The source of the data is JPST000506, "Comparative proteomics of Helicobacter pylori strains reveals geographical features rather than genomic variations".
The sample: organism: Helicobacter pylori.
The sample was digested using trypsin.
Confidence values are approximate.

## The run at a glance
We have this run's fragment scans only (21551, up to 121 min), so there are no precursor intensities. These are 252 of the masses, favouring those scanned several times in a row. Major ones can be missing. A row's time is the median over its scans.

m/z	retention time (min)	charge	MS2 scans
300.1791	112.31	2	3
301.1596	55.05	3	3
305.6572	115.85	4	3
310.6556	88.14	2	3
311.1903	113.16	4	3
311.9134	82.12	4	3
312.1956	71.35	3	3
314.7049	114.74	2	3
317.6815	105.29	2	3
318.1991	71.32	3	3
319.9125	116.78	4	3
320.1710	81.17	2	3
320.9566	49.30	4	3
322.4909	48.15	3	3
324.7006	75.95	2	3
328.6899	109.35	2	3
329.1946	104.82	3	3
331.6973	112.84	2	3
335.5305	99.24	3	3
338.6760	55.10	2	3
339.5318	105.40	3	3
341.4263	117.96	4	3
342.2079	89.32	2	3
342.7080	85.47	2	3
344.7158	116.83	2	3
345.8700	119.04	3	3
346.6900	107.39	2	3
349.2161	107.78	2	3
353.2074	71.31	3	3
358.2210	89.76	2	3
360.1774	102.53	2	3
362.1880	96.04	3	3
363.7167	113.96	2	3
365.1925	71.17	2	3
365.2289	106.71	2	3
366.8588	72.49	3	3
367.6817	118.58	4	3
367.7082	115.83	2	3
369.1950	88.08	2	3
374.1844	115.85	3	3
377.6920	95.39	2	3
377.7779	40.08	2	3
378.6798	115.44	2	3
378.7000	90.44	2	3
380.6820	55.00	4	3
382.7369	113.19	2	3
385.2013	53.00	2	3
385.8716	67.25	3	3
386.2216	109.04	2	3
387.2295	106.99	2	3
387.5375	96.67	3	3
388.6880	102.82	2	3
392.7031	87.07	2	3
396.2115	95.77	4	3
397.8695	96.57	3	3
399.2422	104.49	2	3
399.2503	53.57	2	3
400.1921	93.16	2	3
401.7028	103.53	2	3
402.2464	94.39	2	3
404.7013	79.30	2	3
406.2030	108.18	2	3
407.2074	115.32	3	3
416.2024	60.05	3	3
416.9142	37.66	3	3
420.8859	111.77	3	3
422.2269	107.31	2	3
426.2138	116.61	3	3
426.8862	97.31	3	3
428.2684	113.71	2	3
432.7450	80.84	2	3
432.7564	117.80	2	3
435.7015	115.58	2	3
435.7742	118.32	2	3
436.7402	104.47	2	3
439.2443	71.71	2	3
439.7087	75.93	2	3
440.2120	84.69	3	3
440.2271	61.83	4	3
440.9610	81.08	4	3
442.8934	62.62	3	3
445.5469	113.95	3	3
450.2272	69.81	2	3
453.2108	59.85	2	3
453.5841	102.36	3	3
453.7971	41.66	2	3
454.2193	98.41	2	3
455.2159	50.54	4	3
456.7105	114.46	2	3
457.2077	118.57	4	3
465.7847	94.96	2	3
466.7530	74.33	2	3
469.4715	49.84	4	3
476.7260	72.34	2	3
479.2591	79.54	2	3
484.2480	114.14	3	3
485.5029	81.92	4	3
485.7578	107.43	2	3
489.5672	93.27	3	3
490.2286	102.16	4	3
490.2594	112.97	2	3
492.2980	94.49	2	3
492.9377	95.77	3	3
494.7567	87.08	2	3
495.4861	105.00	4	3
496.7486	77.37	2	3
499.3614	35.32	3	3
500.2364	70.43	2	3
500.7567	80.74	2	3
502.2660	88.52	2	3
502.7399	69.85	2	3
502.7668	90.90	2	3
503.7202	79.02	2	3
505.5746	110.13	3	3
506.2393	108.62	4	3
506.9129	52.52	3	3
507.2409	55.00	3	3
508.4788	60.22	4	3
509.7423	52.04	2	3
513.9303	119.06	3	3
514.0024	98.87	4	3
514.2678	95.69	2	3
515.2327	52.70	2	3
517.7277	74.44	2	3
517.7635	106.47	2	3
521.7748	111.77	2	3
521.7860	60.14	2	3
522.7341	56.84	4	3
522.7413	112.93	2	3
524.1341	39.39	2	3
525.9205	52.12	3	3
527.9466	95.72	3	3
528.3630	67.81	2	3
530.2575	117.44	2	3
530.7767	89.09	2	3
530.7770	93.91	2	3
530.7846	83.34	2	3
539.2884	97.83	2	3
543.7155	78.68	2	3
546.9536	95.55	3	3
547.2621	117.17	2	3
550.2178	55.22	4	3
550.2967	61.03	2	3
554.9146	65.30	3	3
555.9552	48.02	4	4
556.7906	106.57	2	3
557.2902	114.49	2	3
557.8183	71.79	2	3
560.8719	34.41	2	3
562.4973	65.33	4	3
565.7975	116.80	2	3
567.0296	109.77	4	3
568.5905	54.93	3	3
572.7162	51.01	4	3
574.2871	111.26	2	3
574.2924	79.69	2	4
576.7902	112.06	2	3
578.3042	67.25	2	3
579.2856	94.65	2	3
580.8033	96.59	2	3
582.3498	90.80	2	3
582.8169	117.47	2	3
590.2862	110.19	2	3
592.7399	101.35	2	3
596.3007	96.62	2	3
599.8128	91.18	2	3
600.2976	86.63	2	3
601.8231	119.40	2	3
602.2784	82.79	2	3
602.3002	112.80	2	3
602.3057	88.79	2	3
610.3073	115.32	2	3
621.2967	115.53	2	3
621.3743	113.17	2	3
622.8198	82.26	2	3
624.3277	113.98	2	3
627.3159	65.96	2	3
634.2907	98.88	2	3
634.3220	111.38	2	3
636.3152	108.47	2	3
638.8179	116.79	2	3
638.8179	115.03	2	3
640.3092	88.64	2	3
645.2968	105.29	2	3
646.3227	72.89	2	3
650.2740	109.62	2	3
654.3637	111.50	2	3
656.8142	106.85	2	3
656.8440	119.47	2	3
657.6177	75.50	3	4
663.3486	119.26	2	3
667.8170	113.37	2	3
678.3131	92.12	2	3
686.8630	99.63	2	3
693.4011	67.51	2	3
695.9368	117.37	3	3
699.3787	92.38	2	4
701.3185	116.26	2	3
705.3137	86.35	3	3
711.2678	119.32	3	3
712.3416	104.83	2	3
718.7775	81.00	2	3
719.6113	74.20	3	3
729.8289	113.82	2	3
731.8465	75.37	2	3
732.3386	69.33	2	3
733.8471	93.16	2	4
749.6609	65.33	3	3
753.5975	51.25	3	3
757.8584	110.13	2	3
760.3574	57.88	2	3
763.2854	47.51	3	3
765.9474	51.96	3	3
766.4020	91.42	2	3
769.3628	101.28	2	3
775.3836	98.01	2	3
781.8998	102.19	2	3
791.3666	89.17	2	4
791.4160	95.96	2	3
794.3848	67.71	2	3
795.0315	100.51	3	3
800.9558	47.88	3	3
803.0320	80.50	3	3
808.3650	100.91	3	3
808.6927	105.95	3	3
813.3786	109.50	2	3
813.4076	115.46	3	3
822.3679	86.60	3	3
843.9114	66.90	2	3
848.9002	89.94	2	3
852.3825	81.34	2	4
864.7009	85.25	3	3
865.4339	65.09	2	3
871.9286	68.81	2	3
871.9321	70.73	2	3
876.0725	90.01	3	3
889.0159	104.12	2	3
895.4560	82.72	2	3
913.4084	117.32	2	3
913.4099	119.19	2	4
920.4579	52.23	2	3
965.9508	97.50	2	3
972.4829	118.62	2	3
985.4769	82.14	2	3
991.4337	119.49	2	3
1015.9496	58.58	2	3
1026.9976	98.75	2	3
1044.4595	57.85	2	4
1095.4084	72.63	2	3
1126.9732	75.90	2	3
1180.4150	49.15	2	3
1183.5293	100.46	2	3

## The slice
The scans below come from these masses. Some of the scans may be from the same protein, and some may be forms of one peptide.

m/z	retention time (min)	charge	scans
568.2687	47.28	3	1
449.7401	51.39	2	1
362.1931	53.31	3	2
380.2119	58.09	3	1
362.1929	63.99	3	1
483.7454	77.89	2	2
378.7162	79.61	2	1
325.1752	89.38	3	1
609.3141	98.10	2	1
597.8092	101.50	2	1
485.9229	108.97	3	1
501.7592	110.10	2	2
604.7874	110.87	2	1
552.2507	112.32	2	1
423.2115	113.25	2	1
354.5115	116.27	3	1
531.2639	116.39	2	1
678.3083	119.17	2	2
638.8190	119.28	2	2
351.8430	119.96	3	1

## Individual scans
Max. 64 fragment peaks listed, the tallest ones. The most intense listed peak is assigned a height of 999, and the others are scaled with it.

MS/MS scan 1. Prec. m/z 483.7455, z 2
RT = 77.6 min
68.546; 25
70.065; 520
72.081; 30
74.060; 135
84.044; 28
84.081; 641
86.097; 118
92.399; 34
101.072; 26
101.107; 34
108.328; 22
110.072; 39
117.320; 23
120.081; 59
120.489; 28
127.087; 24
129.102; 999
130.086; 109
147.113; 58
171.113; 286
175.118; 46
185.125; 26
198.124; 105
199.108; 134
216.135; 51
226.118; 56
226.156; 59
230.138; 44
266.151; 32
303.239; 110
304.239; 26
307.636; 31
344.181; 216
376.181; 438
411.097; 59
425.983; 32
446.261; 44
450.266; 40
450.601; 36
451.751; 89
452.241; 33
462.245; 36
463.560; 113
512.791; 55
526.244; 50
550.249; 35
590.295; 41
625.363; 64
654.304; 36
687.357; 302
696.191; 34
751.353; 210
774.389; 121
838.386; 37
Marked peaks: y1 +R 175.118, y4 +FGM(ox) 526.244, y5 +Q 654.304, y6 +P 751.353, y6 2+ 376.181, y7 +S 838.386, b2 +KS 216.135, y4-CH4SO 462.245, y6-CH4SO 687.357, y6-CH4SO 2+ 344.181, y7-CH4SO 774.389, b2-H2O 198.124, b2-NH3 199.108, a1 101.107, immonium P 70.065, immonium Q-NH3 84.044, immonium K-NH3 84.081, immonium Q 101.072, immonium F 120.081
Proposed peptide: KSPQFGM(ox)R (prob. 99%)
From: Outer membrane protein HorB putative signal peptide (NCTC13338_01377, A0A377ISC8)

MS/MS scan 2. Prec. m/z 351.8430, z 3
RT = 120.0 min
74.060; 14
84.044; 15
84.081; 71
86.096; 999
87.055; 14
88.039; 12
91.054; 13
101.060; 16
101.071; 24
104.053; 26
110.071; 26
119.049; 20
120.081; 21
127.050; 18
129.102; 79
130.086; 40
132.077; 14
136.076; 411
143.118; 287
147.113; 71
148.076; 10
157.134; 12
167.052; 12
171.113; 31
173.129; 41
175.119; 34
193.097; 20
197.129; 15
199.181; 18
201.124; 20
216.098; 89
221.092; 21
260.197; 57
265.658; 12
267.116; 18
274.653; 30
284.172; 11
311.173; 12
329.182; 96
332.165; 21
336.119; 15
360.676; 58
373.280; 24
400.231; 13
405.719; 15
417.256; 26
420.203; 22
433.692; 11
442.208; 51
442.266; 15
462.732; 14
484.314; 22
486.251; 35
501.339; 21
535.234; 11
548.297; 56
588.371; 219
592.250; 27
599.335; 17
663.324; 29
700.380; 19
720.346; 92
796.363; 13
Marked peaks: y1 +K 147.113, y1 2+ 74.060, y3 +NR 417.256, y4 +M 548.297, y4 2+ 274.653, y5 +D 663.324, y5 2+ 332.165, y6 +G 720.346, y6 2+ 360.676, y7 2+ +Y 442.208, b2 +GL 171.113, y1-H2O 129.102, y1-NH3 130.086, y3-NH3 400.231, y7-NH3 2+ 433.692, a2 143.118, int YG-CO 193.097, int YG 221.092, int YGD 336.119, immonium K-NH3 84.081, immonium L/I 86.096, immonium N 87.055, immonium D 88.039, immonium M 104.053, immonium Y 136.076
Proposed peptide: GLYGDMNRK (prob. 99%)
From: Purine-nucleoside phosphorylase (HGK51_01895, A0ABD7CBY2)

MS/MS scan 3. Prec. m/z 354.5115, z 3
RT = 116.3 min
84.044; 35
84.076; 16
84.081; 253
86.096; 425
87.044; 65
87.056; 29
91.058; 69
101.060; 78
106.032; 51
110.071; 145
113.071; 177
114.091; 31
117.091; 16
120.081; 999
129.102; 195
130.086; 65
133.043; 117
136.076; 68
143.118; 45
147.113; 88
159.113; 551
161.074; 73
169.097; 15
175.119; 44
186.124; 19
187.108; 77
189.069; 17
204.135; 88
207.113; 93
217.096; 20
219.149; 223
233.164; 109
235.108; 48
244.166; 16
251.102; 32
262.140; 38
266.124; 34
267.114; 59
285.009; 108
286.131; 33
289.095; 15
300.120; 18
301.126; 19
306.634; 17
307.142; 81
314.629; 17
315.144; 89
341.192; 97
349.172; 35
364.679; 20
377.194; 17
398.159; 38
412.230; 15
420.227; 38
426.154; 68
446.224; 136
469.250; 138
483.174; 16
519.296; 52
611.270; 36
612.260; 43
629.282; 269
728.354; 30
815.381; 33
Marked peaks: y1 +K 147.113, y2 +G 204.135, y3 +H 341.192, y4 +A 412.230, y5 +G 469.250, y6 +C(cam) 629.282, y6 2+ 315.144, y7 +V 728.354, y7 2+ 364.679, y8 +S 815.381, y1-H2O 129.102, y1-NH3 130.086, y2-H2O 186.124, y2-NH3 187.108, y6-NH3 612.260, y6-NH3 2+ 306.634, a2 219.149, int FS-CO 207.113, int FS-H2O 217.096, int FS 235.108, int GAH 266.124, int C(cam)GA 289.095, int C(cam)GAH 426.154, immonium K-NH3 84.081, immonium H 110.071, immonium F 120.081, immonium C(cam) 133.043
Proposed peptide: VFSVC(cam)GAHGK (prob. 99%)
From: UDP-N-acetylmuramate--L-alanine ligase (murC, Q9ZLL2)

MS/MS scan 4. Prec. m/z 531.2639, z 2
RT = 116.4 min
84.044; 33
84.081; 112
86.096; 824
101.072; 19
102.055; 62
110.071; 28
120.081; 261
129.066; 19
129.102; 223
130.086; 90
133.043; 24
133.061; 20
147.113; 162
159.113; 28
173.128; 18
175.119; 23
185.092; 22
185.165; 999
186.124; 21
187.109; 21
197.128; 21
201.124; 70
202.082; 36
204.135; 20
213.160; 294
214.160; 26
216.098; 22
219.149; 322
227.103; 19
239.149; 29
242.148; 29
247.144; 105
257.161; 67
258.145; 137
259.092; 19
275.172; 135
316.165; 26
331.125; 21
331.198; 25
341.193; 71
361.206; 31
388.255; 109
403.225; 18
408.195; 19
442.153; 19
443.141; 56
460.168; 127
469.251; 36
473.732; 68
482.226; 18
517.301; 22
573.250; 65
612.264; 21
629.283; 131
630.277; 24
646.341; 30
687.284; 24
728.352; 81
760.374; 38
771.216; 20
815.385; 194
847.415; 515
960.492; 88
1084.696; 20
The same neutral mass as scan 3, in a different charge state and at about the same time. The peaks in common include that scan's y1, y2, y3, y5, y6, y7 and y8.
Marked peaks: y1 +K 147.113, y2 +G 204.135, y3 +H 341.193, y5 +GA 469.251, y6 +C(cam) 629.283, y7 +V 728.352, y8 +S 815.385, y8 2+ 408.195, b2 +VF 247.144, y1-H2O 129.102, y1-NH3 130.086, y2-H2O 186.124, y2-NH3 187.109, b3-H2O 316.165, a2 219.149, immonium K-NH3 84.081, immonium H 110.071, immonium F 120.081, immonium C(cam) 133.043
Proposed peptide: VFSVC(cam)GAHGK (prob. 99%)
From: UDP-N-acetylmuramate--L-alanine ligase (murC, Q9ZLL2)
Probably co-isolated: VLSNEEIQK, charge 2, m/z 530.29; its peaks: b2 213.160, y2 275.172, y3 388.255, y4 517.301, y5 646.341, y7 847.415

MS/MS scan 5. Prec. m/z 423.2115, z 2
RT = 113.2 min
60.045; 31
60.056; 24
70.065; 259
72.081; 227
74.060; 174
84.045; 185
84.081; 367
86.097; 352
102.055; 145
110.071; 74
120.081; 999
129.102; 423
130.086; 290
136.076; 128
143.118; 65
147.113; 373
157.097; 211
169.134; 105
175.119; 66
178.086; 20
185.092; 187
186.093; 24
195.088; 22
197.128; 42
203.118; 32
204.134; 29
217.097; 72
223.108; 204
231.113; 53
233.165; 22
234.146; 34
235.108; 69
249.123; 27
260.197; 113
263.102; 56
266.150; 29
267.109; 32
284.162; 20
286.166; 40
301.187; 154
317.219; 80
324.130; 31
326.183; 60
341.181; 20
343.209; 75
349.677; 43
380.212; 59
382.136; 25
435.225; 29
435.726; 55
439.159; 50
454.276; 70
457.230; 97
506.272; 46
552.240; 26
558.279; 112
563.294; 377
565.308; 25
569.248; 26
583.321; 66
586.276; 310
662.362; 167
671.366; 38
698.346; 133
Marked peaks: y1 +K 147.113, y2 +L 260.197, y3 +G 317.219, y4 +H 454.276, y5 +E 583.321, y6 +D 698.346, y6 2+ 349.677, b2 +FD 263.102, y1-H2O 129.102, y1-NH3 130.086, y5-H2O 565.308, a2 235.108, int EHG 324.130, int DEH 382.136, int DEHG 439.159, immonium E-H2O 84.045, immonium K-NH3 84.081, immonium L/I 86.097, immonium E 102.055, immonium H 110.071, immonium F 120.081
Proposed peptide: FDEHGLK (prob. 99%)
From: Ribonuclease J (rnj, P56185)

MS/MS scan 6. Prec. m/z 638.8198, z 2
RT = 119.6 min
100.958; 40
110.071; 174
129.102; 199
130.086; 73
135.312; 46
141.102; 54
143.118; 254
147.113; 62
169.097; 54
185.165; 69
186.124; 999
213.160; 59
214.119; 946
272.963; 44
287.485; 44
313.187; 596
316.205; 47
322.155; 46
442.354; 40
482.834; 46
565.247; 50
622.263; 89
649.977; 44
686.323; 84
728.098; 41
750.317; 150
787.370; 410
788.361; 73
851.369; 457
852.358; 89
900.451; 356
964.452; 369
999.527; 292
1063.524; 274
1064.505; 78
Marked peaks: y2 +M(ox)R 322.155, y5 +GNE 622.263, y6 +Q 750.317, y7 +T 851.369, y8 +I 964.452, y9 +V 1063.524, b2 +NV 214.119, b3 +V 313.187, y6-CH4SO 686.323, y7-CH4SO 787.370, y8-CH4SO 900.451, y9-CH4SO 999.527, a2 186.124, int VI-CO 185.165, int VI 213.160
Proposed peptide: NVVITQGNEM(ox)R (prob. 99%)
From: Hydrogenase maturation factor HypA (hypA, A0A293UX62)

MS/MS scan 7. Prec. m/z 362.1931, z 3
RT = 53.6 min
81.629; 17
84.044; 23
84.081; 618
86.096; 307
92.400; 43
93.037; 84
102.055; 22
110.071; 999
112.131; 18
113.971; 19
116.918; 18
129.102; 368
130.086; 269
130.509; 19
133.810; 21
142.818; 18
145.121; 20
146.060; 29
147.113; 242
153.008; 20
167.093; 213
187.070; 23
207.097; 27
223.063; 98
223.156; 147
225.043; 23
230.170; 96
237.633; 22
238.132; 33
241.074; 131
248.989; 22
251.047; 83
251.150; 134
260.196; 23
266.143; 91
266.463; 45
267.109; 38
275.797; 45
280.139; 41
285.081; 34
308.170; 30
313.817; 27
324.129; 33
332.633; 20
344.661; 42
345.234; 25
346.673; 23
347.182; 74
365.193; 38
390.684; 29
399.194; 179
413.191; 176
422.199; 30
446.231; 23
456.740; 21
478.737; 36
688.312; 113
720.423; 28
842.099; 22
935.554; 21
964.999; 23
Marked peaks: y1 +K 147.113, y2 +L 260.196, b2 +HL 251.150, b3 +N 365.193, b4 2+ +H(cam) 280.139, b5 +E 688.312, b5 2+ 344.661, b6 2+ +H 413.191, y1-H2O 129.102, y1-NH3 130.086, b3-H2O 347.182, a2 223.156, int EH 267.109, int H(cam)E 324.129, immonium E-H2O 84.044, immonium K-NH3 84.081, immonium L/I 86.096, immonium E 102.055, immonium H 110.071
Proposed peptide: HLNH(cam)EHLK (prob. 70%)
From: GlutamylGlutaminyl-tRNA synthetase (gltX2, O25360), if the peptide is right

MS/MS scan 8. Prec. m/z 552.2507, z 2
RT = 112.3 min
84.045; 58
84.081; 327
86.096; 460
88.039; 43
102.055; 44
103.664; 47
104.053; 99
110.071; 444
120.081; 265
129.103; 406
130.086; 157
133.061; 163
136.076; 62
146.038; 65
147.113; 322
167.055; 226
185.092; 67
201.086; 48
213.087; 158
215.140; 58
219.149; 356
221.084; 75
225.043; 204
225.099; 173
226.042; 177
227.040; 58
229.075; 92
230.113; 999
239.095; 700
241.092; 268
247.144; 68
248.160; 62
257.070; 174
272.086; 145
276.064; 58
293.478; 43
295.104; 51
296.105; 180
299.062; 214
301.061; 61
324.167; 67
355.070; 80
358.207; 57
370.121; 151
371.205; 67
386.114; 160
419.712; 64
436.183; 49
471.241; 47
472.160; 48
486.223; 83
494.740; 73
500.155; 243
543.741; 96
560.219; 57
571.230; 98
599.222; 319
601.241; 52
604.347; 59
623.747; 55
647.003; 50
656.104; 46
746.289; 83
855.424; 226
Marked peaks: y1 +N 133.061, y2 +P 230.113, y3 +K 358.207, y5 +VF 604.347, y6 2+ +H 371.205, y8 2+ +C(cam)S 494.740, b2 +DC(cam) 276.064, b4 +SH 500.155, b5 +V 599.222, b6 +F 746.289, b8 2+ +KP 486.223, y2-NH3 213.087, a1 88.039, a4 472.160, a5 571.230, p-NH3 2+ 543.741, int SHV 324.167, immonium K-NH3 84.081, immonium H 110.071, immonium F 120.081
Proposed peptide: DC(cam)SHVFKPN (prob. 99%)
From: Hydrogenase maturation factor HypA (hypA, A0A293UX62)

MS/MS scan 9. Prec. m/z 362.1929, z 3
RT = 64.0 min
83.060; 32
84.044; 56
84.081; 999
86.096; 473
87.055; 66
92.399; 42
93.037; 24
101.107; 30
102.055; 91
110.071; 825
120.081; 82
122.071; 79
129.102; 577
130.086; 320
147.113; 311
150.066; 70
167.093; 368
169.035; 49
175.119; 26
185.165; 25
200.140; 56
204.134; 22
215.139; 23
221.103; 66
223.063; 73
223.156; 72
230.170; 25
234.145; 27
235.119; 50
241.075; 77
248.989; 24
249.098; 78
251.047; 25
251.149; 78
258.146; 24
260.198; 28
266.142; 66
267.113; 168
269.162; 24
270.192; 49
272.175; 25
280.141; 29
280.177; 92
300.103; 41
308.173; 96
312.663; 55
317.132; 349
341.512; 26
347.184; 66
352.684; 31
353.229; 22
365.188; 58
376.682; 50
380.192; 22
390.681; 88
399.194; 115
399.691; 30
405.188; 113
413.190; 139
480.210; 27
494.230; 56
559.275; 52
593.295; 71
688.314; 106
Marked peaks: y1 +K 147.113, y2 +L 260.198, b2 +HL 251.149, b3 +N 365.188, b4 +H(cam) 559.275, b4 2+ 280.141, b5 +E 688.314, b6 2+ +H 413.190, y1-H2O 129.102, y1-NH3 130.086, b3-H2O 347.184, a2 223.156, int EHL 380.192, immonium E-H2O 84.044, immonium K-NH3 84.081, immonium L/I 86.096, immonium N 87.055, immonium K 101.107, immonium E 102.055, immonium H 110.071
Proposed peptide: HLNH(cam)EHLK (prob. 60%); else (cam)-HLNHEHLK (prob. 5%)
The doubt is over which residue is modified.
From: GlutamylGlutaminyl-tRNA synthetase (gltX2, O25360), if the peptide is right

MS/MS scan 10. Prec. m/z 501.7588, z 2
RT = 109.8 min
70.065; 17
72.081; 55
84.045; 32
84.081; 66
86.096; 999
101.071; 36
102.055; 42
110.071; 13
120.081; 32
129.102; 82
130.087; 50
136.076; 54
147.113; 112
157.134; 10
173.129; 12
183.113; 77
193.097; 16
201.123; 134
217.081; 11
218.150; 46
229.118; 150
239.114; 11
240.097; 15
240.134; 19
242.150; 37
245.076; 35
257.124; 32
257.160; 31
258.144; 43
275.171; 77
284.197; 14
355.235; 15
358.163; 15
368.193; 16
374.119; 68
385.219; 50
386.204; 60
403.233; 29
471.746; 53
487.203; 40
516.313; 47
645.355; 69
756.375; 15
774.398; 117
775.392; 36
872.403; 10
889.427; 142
Marked peaks: y1 +K 147.113, y2 +Q 275.171, y3 +Q 403.233, y4 +L 516.313, y5 +E 645.355, y6 +E 774.398, y7 +D 889.427, b2 +ID 229.118, b3 +E 358.163, b4 +E 487.203, y1-H2O 129.102, y1-NH3 130.087, y2-H2O 257.160, y2-NH3 258.144, y3-H2O 385.219, y3-NH3 386.204, y7-NH3 872.403, a2 201.123, int DE-CO 217.081, int LQ 242.150, int DE 245.076, int QQ 257.124, int DEE 374.119, immonium E-H2O 84.045, immonium K-NH3 84.081, immonium L/I 86.096, immonium Q 101.071, immonium E 102.055
Proposed peptide: IDEELQQK (prob. 99%)
From: DUF2018 family protein (BIZ48_00620, A0A1Q9JB95)

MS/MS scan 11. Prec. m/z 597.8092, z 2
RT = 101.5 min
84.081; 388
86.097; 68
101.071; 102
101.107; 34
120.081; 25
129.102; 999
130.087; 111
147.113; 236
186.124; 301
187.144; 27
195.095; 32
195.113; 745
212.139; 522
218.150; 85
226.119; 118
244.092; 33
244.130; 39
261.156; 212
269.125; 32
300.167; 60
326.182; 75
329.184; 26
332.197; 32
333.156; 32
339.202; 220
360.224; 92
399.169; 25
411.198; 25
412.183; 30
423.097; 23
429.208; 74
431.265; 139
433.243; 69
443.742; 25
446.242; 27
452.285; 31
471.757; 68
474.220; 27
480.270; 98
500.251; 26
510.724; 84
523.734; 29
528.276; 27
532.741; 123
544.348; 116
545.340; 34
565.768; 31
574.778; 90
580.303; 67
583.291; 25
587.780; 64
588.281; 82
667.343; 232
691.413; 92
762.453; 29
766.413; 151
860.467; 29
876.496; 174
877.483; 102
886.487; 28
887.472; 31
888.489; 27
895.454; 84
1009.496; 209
Marked peaks: y1 +K 147.113, y2 +A 218.150, y4 +SQ 433.243, y5 +F 580.303, y6 +S 667.343, y7 +V 766.413, y8 +E 895.454, y9 +N 1009.496, b2 +GK 186.124, b3 +N 300.167, b4 +E 429.208, b5 +V 528.276, y1-H2O 129.102, y1-NH3 130.087, y3-NH3 329.184, b4-H2O 411.198, b4-NH3 412.183, immonium K-NH3 84.081, immonium Q 101.071, immonium K 101.107, immonium F 120.081
Proposed peptide: GKNEVSFSQAK (prob. 99%)
From: SurA protein (B0X64_04930, A0A4Y4XKU2)

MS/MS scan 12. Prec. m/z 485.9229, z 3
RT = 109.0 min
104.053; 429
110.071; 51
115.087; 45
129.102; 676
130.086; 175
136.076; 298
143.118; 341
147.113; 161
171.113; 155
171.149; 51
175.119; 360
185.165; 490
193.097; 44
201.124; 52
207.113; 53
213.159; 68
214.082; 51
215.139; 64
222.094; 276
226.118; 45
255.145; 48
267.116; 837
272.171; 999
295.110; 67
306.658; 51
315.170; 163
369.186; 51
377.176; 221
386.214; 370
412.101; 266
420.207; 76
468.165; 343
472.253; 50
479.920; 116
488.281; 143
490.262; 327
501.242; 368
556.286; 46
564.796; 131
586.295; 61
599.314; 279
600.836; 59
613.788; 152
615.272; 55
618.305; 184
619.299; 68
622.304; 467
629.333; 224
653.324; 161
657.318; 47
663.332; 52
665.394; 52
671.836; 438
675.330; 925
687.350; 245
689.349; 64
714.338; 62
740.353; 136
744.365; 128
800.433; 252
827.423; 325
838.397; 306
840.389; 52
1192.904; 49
Marked peaks: y1 +R 175.119, y2 +P 272.171, y3 +N 386.214, y4 +D 501.242, y5 +K 629.333, y5 2+ 315.170, y6 +D 744.365, y9 2+ +RDI 564.796, y10 2+ +D 622.304, y11 2+ +V 671.836, b2 +LV 213.159, b5 +DRD 599.314, b7 +ID 827.423, y2-NH3 255.145, y3-NH3 369.186, y5-NH3 2+ 306.658, y10-NH3 2+ 613.788, y11-NH3 2+ 663.332, a2 185.165, p-H2O 3+ 479.920
Proposed peptide: LVDRDIDKDNPR (prob. 99%)
From: 4-hydroxybenzoate polyprenyltransferase (C2842_07055, A0AAC8N3B1)

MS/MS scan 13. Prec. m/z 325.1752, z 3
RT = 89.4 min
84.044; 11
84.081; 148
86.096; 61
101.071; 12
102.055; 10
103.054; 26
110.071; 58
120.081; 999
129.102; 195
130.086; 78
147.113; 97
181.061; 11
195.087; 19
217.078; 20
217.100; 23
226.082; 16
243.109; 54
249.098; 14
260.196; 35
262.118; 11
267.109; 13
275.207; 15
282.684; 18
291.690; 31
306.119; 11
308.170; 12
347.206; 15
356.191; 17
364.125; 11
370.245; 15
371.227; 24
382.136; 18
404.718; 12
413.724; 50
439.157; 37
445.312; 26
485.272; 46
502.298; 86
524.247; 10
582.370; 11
Compared with scan 5, the neutral mass is about 128.10 Da heavier. The peaks in common include that scan's y1. Shifted by that mass, divided by the ion's charge: that scan's y3 to 445.312 (y4 here), y4 to 582.370 (y5 here), y6 2+ to 413.724 (y7 2+ here).
Marked peaks: y1 +K 147.113, y2 +K 275.207, y4 +GL 445.312, y5 +H 582.370, y5 2+ 291.690, y7 2+ +DE 413.724, y1-H2O 129.102, y1-NH3 130.086, y6-H2O 2+ 347.206, y7-H2O 2+ 404.718, int HG 195.087, int EH-H2O 249.098, int EH 267.109, int HGL 308.170, int DEH-H2O 364.125, int DEH 382.136, int DEHG 439.157, immonium E-H2O 84.044, immonium K-NH3 84.081, immonium L/I 86.096, immonium E 102.055, immonium H 110.071, immonium F 120.081
Proposed peptide: FDEHGLKK (prob. 98%)
From: Ribonuclease J (rnj, P56185)

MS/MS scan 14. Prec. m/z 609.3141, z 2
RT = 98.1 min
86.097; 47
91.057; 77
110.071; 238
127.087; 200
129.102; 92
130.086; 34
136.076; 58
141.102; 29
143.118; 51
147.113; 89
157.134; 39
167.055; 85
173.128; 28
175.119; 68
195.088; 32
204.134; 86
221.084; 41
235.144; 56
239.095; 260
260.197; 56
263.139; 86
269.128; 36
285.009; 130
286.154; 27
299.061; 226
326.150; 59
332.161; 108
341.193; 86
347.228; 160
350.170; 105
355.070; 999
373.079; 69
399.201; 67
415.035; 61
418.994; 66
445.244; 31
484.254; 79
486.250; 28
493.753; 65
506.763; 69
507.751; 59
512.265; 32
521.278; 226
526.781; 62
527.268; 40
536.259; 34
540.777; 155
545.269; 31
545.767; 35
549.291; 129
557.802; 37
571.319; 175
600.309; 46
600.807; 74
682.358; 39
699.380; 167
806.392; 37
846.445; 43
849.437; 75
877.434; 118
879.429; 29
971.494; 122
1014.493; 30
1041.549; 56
Compared with scan 4, this peptide measures about 156.10 Da heavier. Recurring here: scan 4's y1, y2 and y3.
Marked peaks: y1 +K 147.113, y2 +G 204.134, y3 +H 341.193, b7 806.392, b8 +A 877.434, b9 +H 1014.493, b9 2+ 507.751, b10 2+ +G 536.259, y1-H2O 129.102, y1-NH3 130.086, a8 849.437, p-H2O 2+ 600.309, immonium H 110.071
Proposed peptide: RVFSVC(cam)GAHGK (prob. 90%)
From: UDP-N-acetylmuramate--L-alanine ligase (murC, Q9ZLL2)

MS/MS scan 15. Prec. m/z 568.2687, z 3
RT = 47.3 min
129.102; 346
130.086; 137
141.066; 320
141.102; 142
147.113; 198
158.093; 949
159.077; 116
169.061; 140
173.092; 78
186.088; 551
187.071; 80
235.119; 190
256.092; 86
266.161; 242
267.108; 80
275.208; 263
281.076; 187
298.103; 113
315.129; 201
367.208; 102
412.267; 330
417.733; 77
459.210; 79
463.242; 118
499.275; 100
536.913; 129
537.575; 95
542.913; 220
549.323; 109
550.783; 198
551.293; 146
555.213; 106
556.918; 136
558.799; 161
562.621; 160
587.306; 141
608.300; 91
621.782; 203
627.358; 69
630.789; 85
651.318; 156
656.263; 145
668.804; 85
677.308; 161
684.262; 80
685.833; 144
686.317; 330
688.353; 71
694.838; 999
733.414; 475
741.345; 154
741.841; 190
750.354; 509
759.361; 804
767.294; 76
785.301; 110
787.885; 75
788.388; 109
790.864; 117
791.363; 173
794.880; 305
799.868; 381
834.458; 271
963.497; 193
Marked peaks: y1 +K 147.113, y2 +K 275.208, y3 +H 412.267, y4 +H 549.323, y6 +PS 733.414, y6 2+ 367.208, y7 +T 834.458, y7 2+ 417.733, y8 +E 963.497, y9 2+ +H 550.783, y11 2+ +SN 651.318, y12 2+ +S 694.838, y13 2+ +E 759.361, y14 2+ +A 794.880, b2 +NA 186.088, b3 +E 315.129, y1-H2O 129.102, y1-NH3 130.086, y12-H2O 2+ 685.833, y12-NH3 2+ 686.317, y13-H2O 2+ 750.354, b2-NH3 169.061, b3-NH3 298.103, a2 158.093, int HK 266.161, int HE 267.108, int PSHH 459.210, int PSHHK 587.306
Proposed peptide: NAESSNHETPSHHKK (prob. 99%)
From: a variant or close relative of Ribonuclease J (rnj, P56185)

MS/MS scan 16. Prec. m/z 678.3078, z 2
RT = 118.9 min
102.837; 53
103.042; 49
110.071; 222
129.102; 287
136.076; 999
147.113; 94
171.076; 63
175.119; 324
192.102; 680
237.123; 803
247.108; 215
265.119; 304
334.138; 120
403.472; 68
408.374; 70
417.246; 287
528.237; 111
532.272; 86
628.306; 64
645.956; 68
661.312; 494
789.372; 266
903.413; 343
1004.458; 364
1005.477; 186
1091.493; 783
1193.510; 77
Marked peaks: y1 +R 175.119, y3 +LE 417.246, y4 +D 532.272, y5 +E 661.312, y6 +Q 789.372, y7 +N 903.413, y8 +T 1004.458, y9 +S 1091.493, b2 +YT 265.119, b2-H2O 247.108, b3-H2O 334.138, a2 237.123, immonium Y 136.076
Proposed peptide: YTSTNQEDLER (prob. 99%)
From: SurA protein (B0X64_04930, A0A4Y4XKU2)

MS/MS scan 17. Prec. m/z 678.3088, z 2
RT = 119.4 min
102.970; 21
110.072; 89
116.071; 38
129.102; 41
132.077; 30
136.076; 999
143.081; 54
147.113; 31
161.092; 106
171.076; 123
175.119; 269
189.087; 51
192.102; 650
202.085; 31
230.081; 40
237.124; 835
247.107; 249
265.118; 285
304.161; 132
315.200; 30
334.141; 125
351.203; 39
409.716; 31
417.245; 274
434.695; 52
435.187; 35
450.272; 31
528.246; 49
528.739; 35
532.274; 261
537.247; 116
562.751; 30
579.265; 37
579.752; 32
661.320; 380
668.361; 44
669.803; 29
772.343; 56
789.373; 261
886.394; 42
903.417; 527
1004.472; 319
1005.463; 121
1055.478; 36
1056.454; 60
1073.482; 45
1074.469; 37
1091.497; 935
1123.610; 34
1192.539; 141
The same precursor as scan 16. Shared peaks include that scan's y1, y3, y4, y5, y6, y7, y8 and y9.
Marked peaks: y1 +R 175.119, y2 +E 304.161, y3 +L 417.245, y4 +D 532.274, y5 +E 661.320, y6 +Q 789.373, y7 +N 903.417, y8 +T 1004.472, y9 +S 1091.497, y10 +T 1192.539, b2 +YT 265.118, y6-NH3 772.343, y7-NH3 886.394, y9-H2O 1073.482, y9-NH3 1074.469, y9-H2O 2+ 537.247, b2-H2O 247.107, b3-H2O 334.141, b4-H2O 435.187, a2 237.124, int TS-CO 161.092, int TS-H2O 171.076, int TS 189.087, immonium Y 136.076
Proposed peptide: YTSTNQEDLER (prob. 99%)
From: SurA protein (B0X64_04930, A0A4Y4XKU2)

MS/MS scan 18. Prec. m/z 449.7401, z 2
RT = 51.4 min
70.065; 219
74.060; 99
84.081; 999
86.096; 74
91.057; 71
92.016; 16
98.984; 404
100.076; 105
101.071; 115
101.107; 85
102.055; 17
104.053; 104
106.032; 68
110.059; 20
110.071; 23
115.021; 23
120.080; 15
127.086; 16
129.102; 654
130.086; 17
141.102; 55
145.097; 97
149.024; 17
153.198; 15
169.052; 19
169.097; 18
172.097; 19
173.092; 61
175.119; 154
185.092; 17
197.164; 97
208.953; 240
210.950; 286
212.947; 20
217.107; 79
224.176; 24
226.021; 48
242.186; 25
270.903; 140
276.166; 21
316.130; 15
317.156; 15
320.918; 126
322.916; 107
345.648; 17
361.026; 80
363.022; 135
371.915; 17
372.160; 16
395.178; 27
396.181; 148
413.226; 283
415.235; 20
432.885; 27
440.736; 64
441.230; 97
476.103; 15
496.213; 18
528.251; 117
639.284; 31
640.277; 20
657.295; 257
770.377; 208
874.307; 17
Marked peaks: y1 +R 175.119, y2 +T 276.166, y3 +H 413.226, y4 +D 528.251, y5 +E 657.295, y6 +L 770.377, b2 +KL 242.186, y5-H2O 639.284, b2-H2O 224.176, a1 101.107, p-H2O 2+ 440.736, p-NH3 2+ 441.230, immonium T 74.060, immonium K-NH3 84.081, immonium L/I 86.096, immonium E 102.055, immonium H 110.071
Proposed peptide: KLEDHTR (prob. 99%)
From: Ribonuclease J (rnj, P56185)

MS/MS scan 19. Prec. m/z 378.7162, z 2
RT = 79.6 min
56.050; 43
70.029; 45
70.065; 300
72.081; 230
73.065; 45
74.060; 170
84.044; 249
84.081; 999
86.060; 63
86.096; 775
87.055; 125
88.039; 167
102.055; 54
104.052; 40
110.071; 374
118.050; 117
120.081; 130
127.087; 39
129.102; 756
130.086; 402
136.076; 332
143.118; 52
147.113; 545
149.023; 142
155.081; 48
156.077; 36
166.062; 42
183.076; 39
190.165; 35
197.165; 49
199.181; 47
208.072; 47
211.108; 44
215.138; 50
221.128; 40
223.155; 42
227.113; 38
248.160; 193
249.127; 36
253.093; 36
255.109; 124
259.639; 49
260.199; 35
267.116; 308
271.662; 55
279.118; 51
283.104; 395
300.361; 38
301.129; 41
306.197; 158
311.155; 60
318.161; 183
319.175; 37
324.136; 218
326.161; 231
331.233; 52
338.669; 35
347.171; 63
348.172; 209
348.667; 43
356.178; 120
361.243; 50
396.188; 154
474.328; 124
Marked peaks: y1 +K 147.113, y2 +T 248.160, y3 +I 361.243, y4 +I 474.328, b3 +(pyro)-QGN 283.104, b4 +I 396.188, y1-H2O 129.102, y1-NH3 130.086, a1 84.044, a3 255.109, immonium T 74.060, immonium K-NH3 84.081, immonium L/I 86.096, immonium N 87.055
Proposed peptide: (pyro)-QGNIITK (prob. 95%)
From: HtrA (htrA, A0A5P6A7K8)

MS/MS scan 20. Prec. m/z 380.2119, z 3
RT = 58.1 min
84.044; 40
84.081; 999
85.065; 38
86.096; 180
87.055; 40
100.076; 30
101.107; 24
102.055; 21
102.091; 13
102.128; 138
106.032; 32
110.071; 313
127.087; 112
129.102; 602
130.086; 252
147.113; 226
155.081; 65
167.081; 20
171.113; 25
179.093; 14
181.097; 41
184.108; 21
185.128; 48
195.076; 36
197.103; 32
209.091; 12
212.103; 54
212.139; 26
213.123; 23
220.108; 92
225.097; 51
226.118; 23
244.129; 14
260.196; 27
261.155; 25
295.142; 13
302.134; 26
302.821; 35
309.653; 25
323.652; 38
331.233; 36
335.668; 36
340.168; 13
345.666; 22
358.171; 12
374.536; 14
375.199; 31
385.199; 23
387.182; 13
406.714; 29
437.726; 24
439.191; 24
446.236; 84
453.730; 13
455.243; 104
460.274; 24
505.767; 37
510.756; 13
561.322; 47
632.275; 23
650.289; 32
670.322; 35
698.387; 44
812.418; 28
Marked peaks: y1 +K 147.113, y2 +L 260.196, y3 +A 331.233, y4 +E 460.274, y5 +T 561.322, y6 +H 698.387, y7 +N 812.418, y7 2+ 406.714, y8 2+ +P 455.243, y9 2+ +T 505.767, y1-H2O 129.102, y1-NH3 130.086, y8-H2O 2+ 446.236, b2-H2O 212.139, b2-NH3 213.123, a1 101.107, p-NH3 3+ 374.536, int TEA 302.134, int HTEA 439.191, int PNHTEA 650.289, immonium E-H2O 84.044, immonium K-NH3 84.081, immonium L/I 86.096, immonium N 87.055, immonium E 102.055, immonium H 110.071
Proposed peptide: KTPNHTEALK (prob. 99%)
From: Tetratricopeptide repeat protein (HGK51_00775, A0ABD7CAK5)

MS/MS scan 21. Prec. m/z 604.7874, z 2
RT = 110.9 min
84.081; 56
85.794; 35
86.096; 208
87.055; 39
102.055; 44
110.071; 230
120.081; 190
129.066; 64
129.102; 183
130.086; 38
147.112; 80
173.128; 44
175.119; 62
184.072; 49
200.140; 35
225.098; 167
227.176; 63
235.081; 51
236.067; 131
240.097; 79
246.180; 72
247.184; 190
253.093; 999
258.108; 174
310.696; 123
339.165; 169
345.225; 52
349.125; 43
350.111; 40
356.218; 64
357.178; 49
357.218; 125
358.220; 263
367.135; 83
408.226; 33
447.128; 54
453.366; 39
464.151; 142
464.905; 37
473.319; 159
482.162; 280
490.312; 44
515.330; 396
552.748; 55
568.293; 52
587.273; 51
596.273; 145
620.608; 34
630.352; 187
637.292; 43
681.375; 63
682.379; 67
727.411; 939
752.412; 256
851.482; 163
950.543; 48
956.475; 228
Marked peaks: y1 +R 175.119, y3 +VA 345.225, y5 +GL 515.330, y6 +N(deam) 630.352, y7 +P 727.411, y9 +ND 956.475, b2 +DH 253.093, b3 +N 367.135, b4 +D 482.162, b2-H2O 235.081, b3-H2O 349.125, b3-NH3 350.111, b4-H2O 464.151, a2 225.098, p-NH3 2+ 596.273, immonium L/I 86.096, immonium N 87.055, immonium H 110.071
Proposed peptide: DHNDPN(deam)GLVAR (prob. 99%)
From: Type IV secretion system protein CagE (cagE, Q48252)

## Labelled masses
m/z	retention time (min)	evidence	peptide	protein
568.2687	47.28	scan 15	NAESSNHETPSHHKK	a variant or close relative of rnj
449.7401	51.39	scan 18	KLEDHTR	rnj
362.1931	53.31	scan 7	HLNH(cam)EHLK (uncertain)	gltX2, if the peptide is right
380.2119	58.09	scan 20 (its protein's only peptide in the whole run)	KTPNHTEALK	Tetratricopeptide repeat protein (A0ABD7CAK5) (rests on one peptide)
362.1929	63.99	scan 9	HLNH(cam)EHLK (uncertain)	gltX2, if the peptide is right
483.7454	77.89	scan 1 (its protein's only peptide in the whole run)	KSPQFGM(ox)R	Outer membrane protein HorB putative signal peptide (A0A377ISC8) (rests on one peptide)
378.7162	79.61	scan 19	(pyro)-QGNIITK	htrA
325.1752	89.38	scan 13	FDEHGLKK	rnj
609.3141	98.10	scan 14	RVFSVC(cam)GAHGK	murC
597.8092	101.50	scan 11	GKNEVSFSQAK	SurA protein (A0A4Y4XKU2)
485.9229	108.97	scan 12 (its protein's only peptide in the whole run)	LVDRDIDKDNPR	4-hydroxybenzoate polyprenyltransferase (A0AAC8N3B1) (rests on one peptide)
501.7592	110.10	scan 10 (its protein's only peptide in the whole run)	IDEELQQK	DUF2018 family protein (A0A1Q9JB95) (rests on one peptide)
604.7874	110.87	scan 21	DHNDPN(deam)GLVAR	cagE
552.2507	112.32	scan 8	DC(cam)SHVFKPN	hypA
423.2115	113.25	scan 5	FDEHGLK	rnj
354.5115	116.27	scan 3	VFSVC(cam)GAHGK	murC
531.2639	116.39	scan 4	VFSVC(cam)GAHGK	murC
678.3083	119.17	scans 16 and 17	YTSTNQEDLER	SurA protein (A0A4Y4XKU2)
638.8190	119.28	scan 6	NVVITQGNEM(ox)R	hypA
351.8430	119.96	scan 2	GLYGDMNRK	Purine-nucleoside phosphorylase (A0ABD7CBY2)

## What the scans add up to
- Scans 3, 4 and 14: 2 peptides of UDP-N-acetylmuramate--L-alanine ligase (murC, Q9ZLL2). These scans cover residues 115-125 of its 449 residues.
- Scans 5, 13, 15 and 18: 4 peptides of Ribonuclease J (rnj, P56185) or of its close relatives.
- Scans 6 and 8: 2 peptides of Hydrogenase maturation factor HypA (hypA, A0A293UX62). These scans cover residues 76-84 and 98-108 of its 117 residues.
- Scans 11, 16 and 17: 2 peptides of SurA protein (B0X64_04930, A0A4Y4XKU2). These scans cover residues 296-306 and 367-377 of its 411 residues.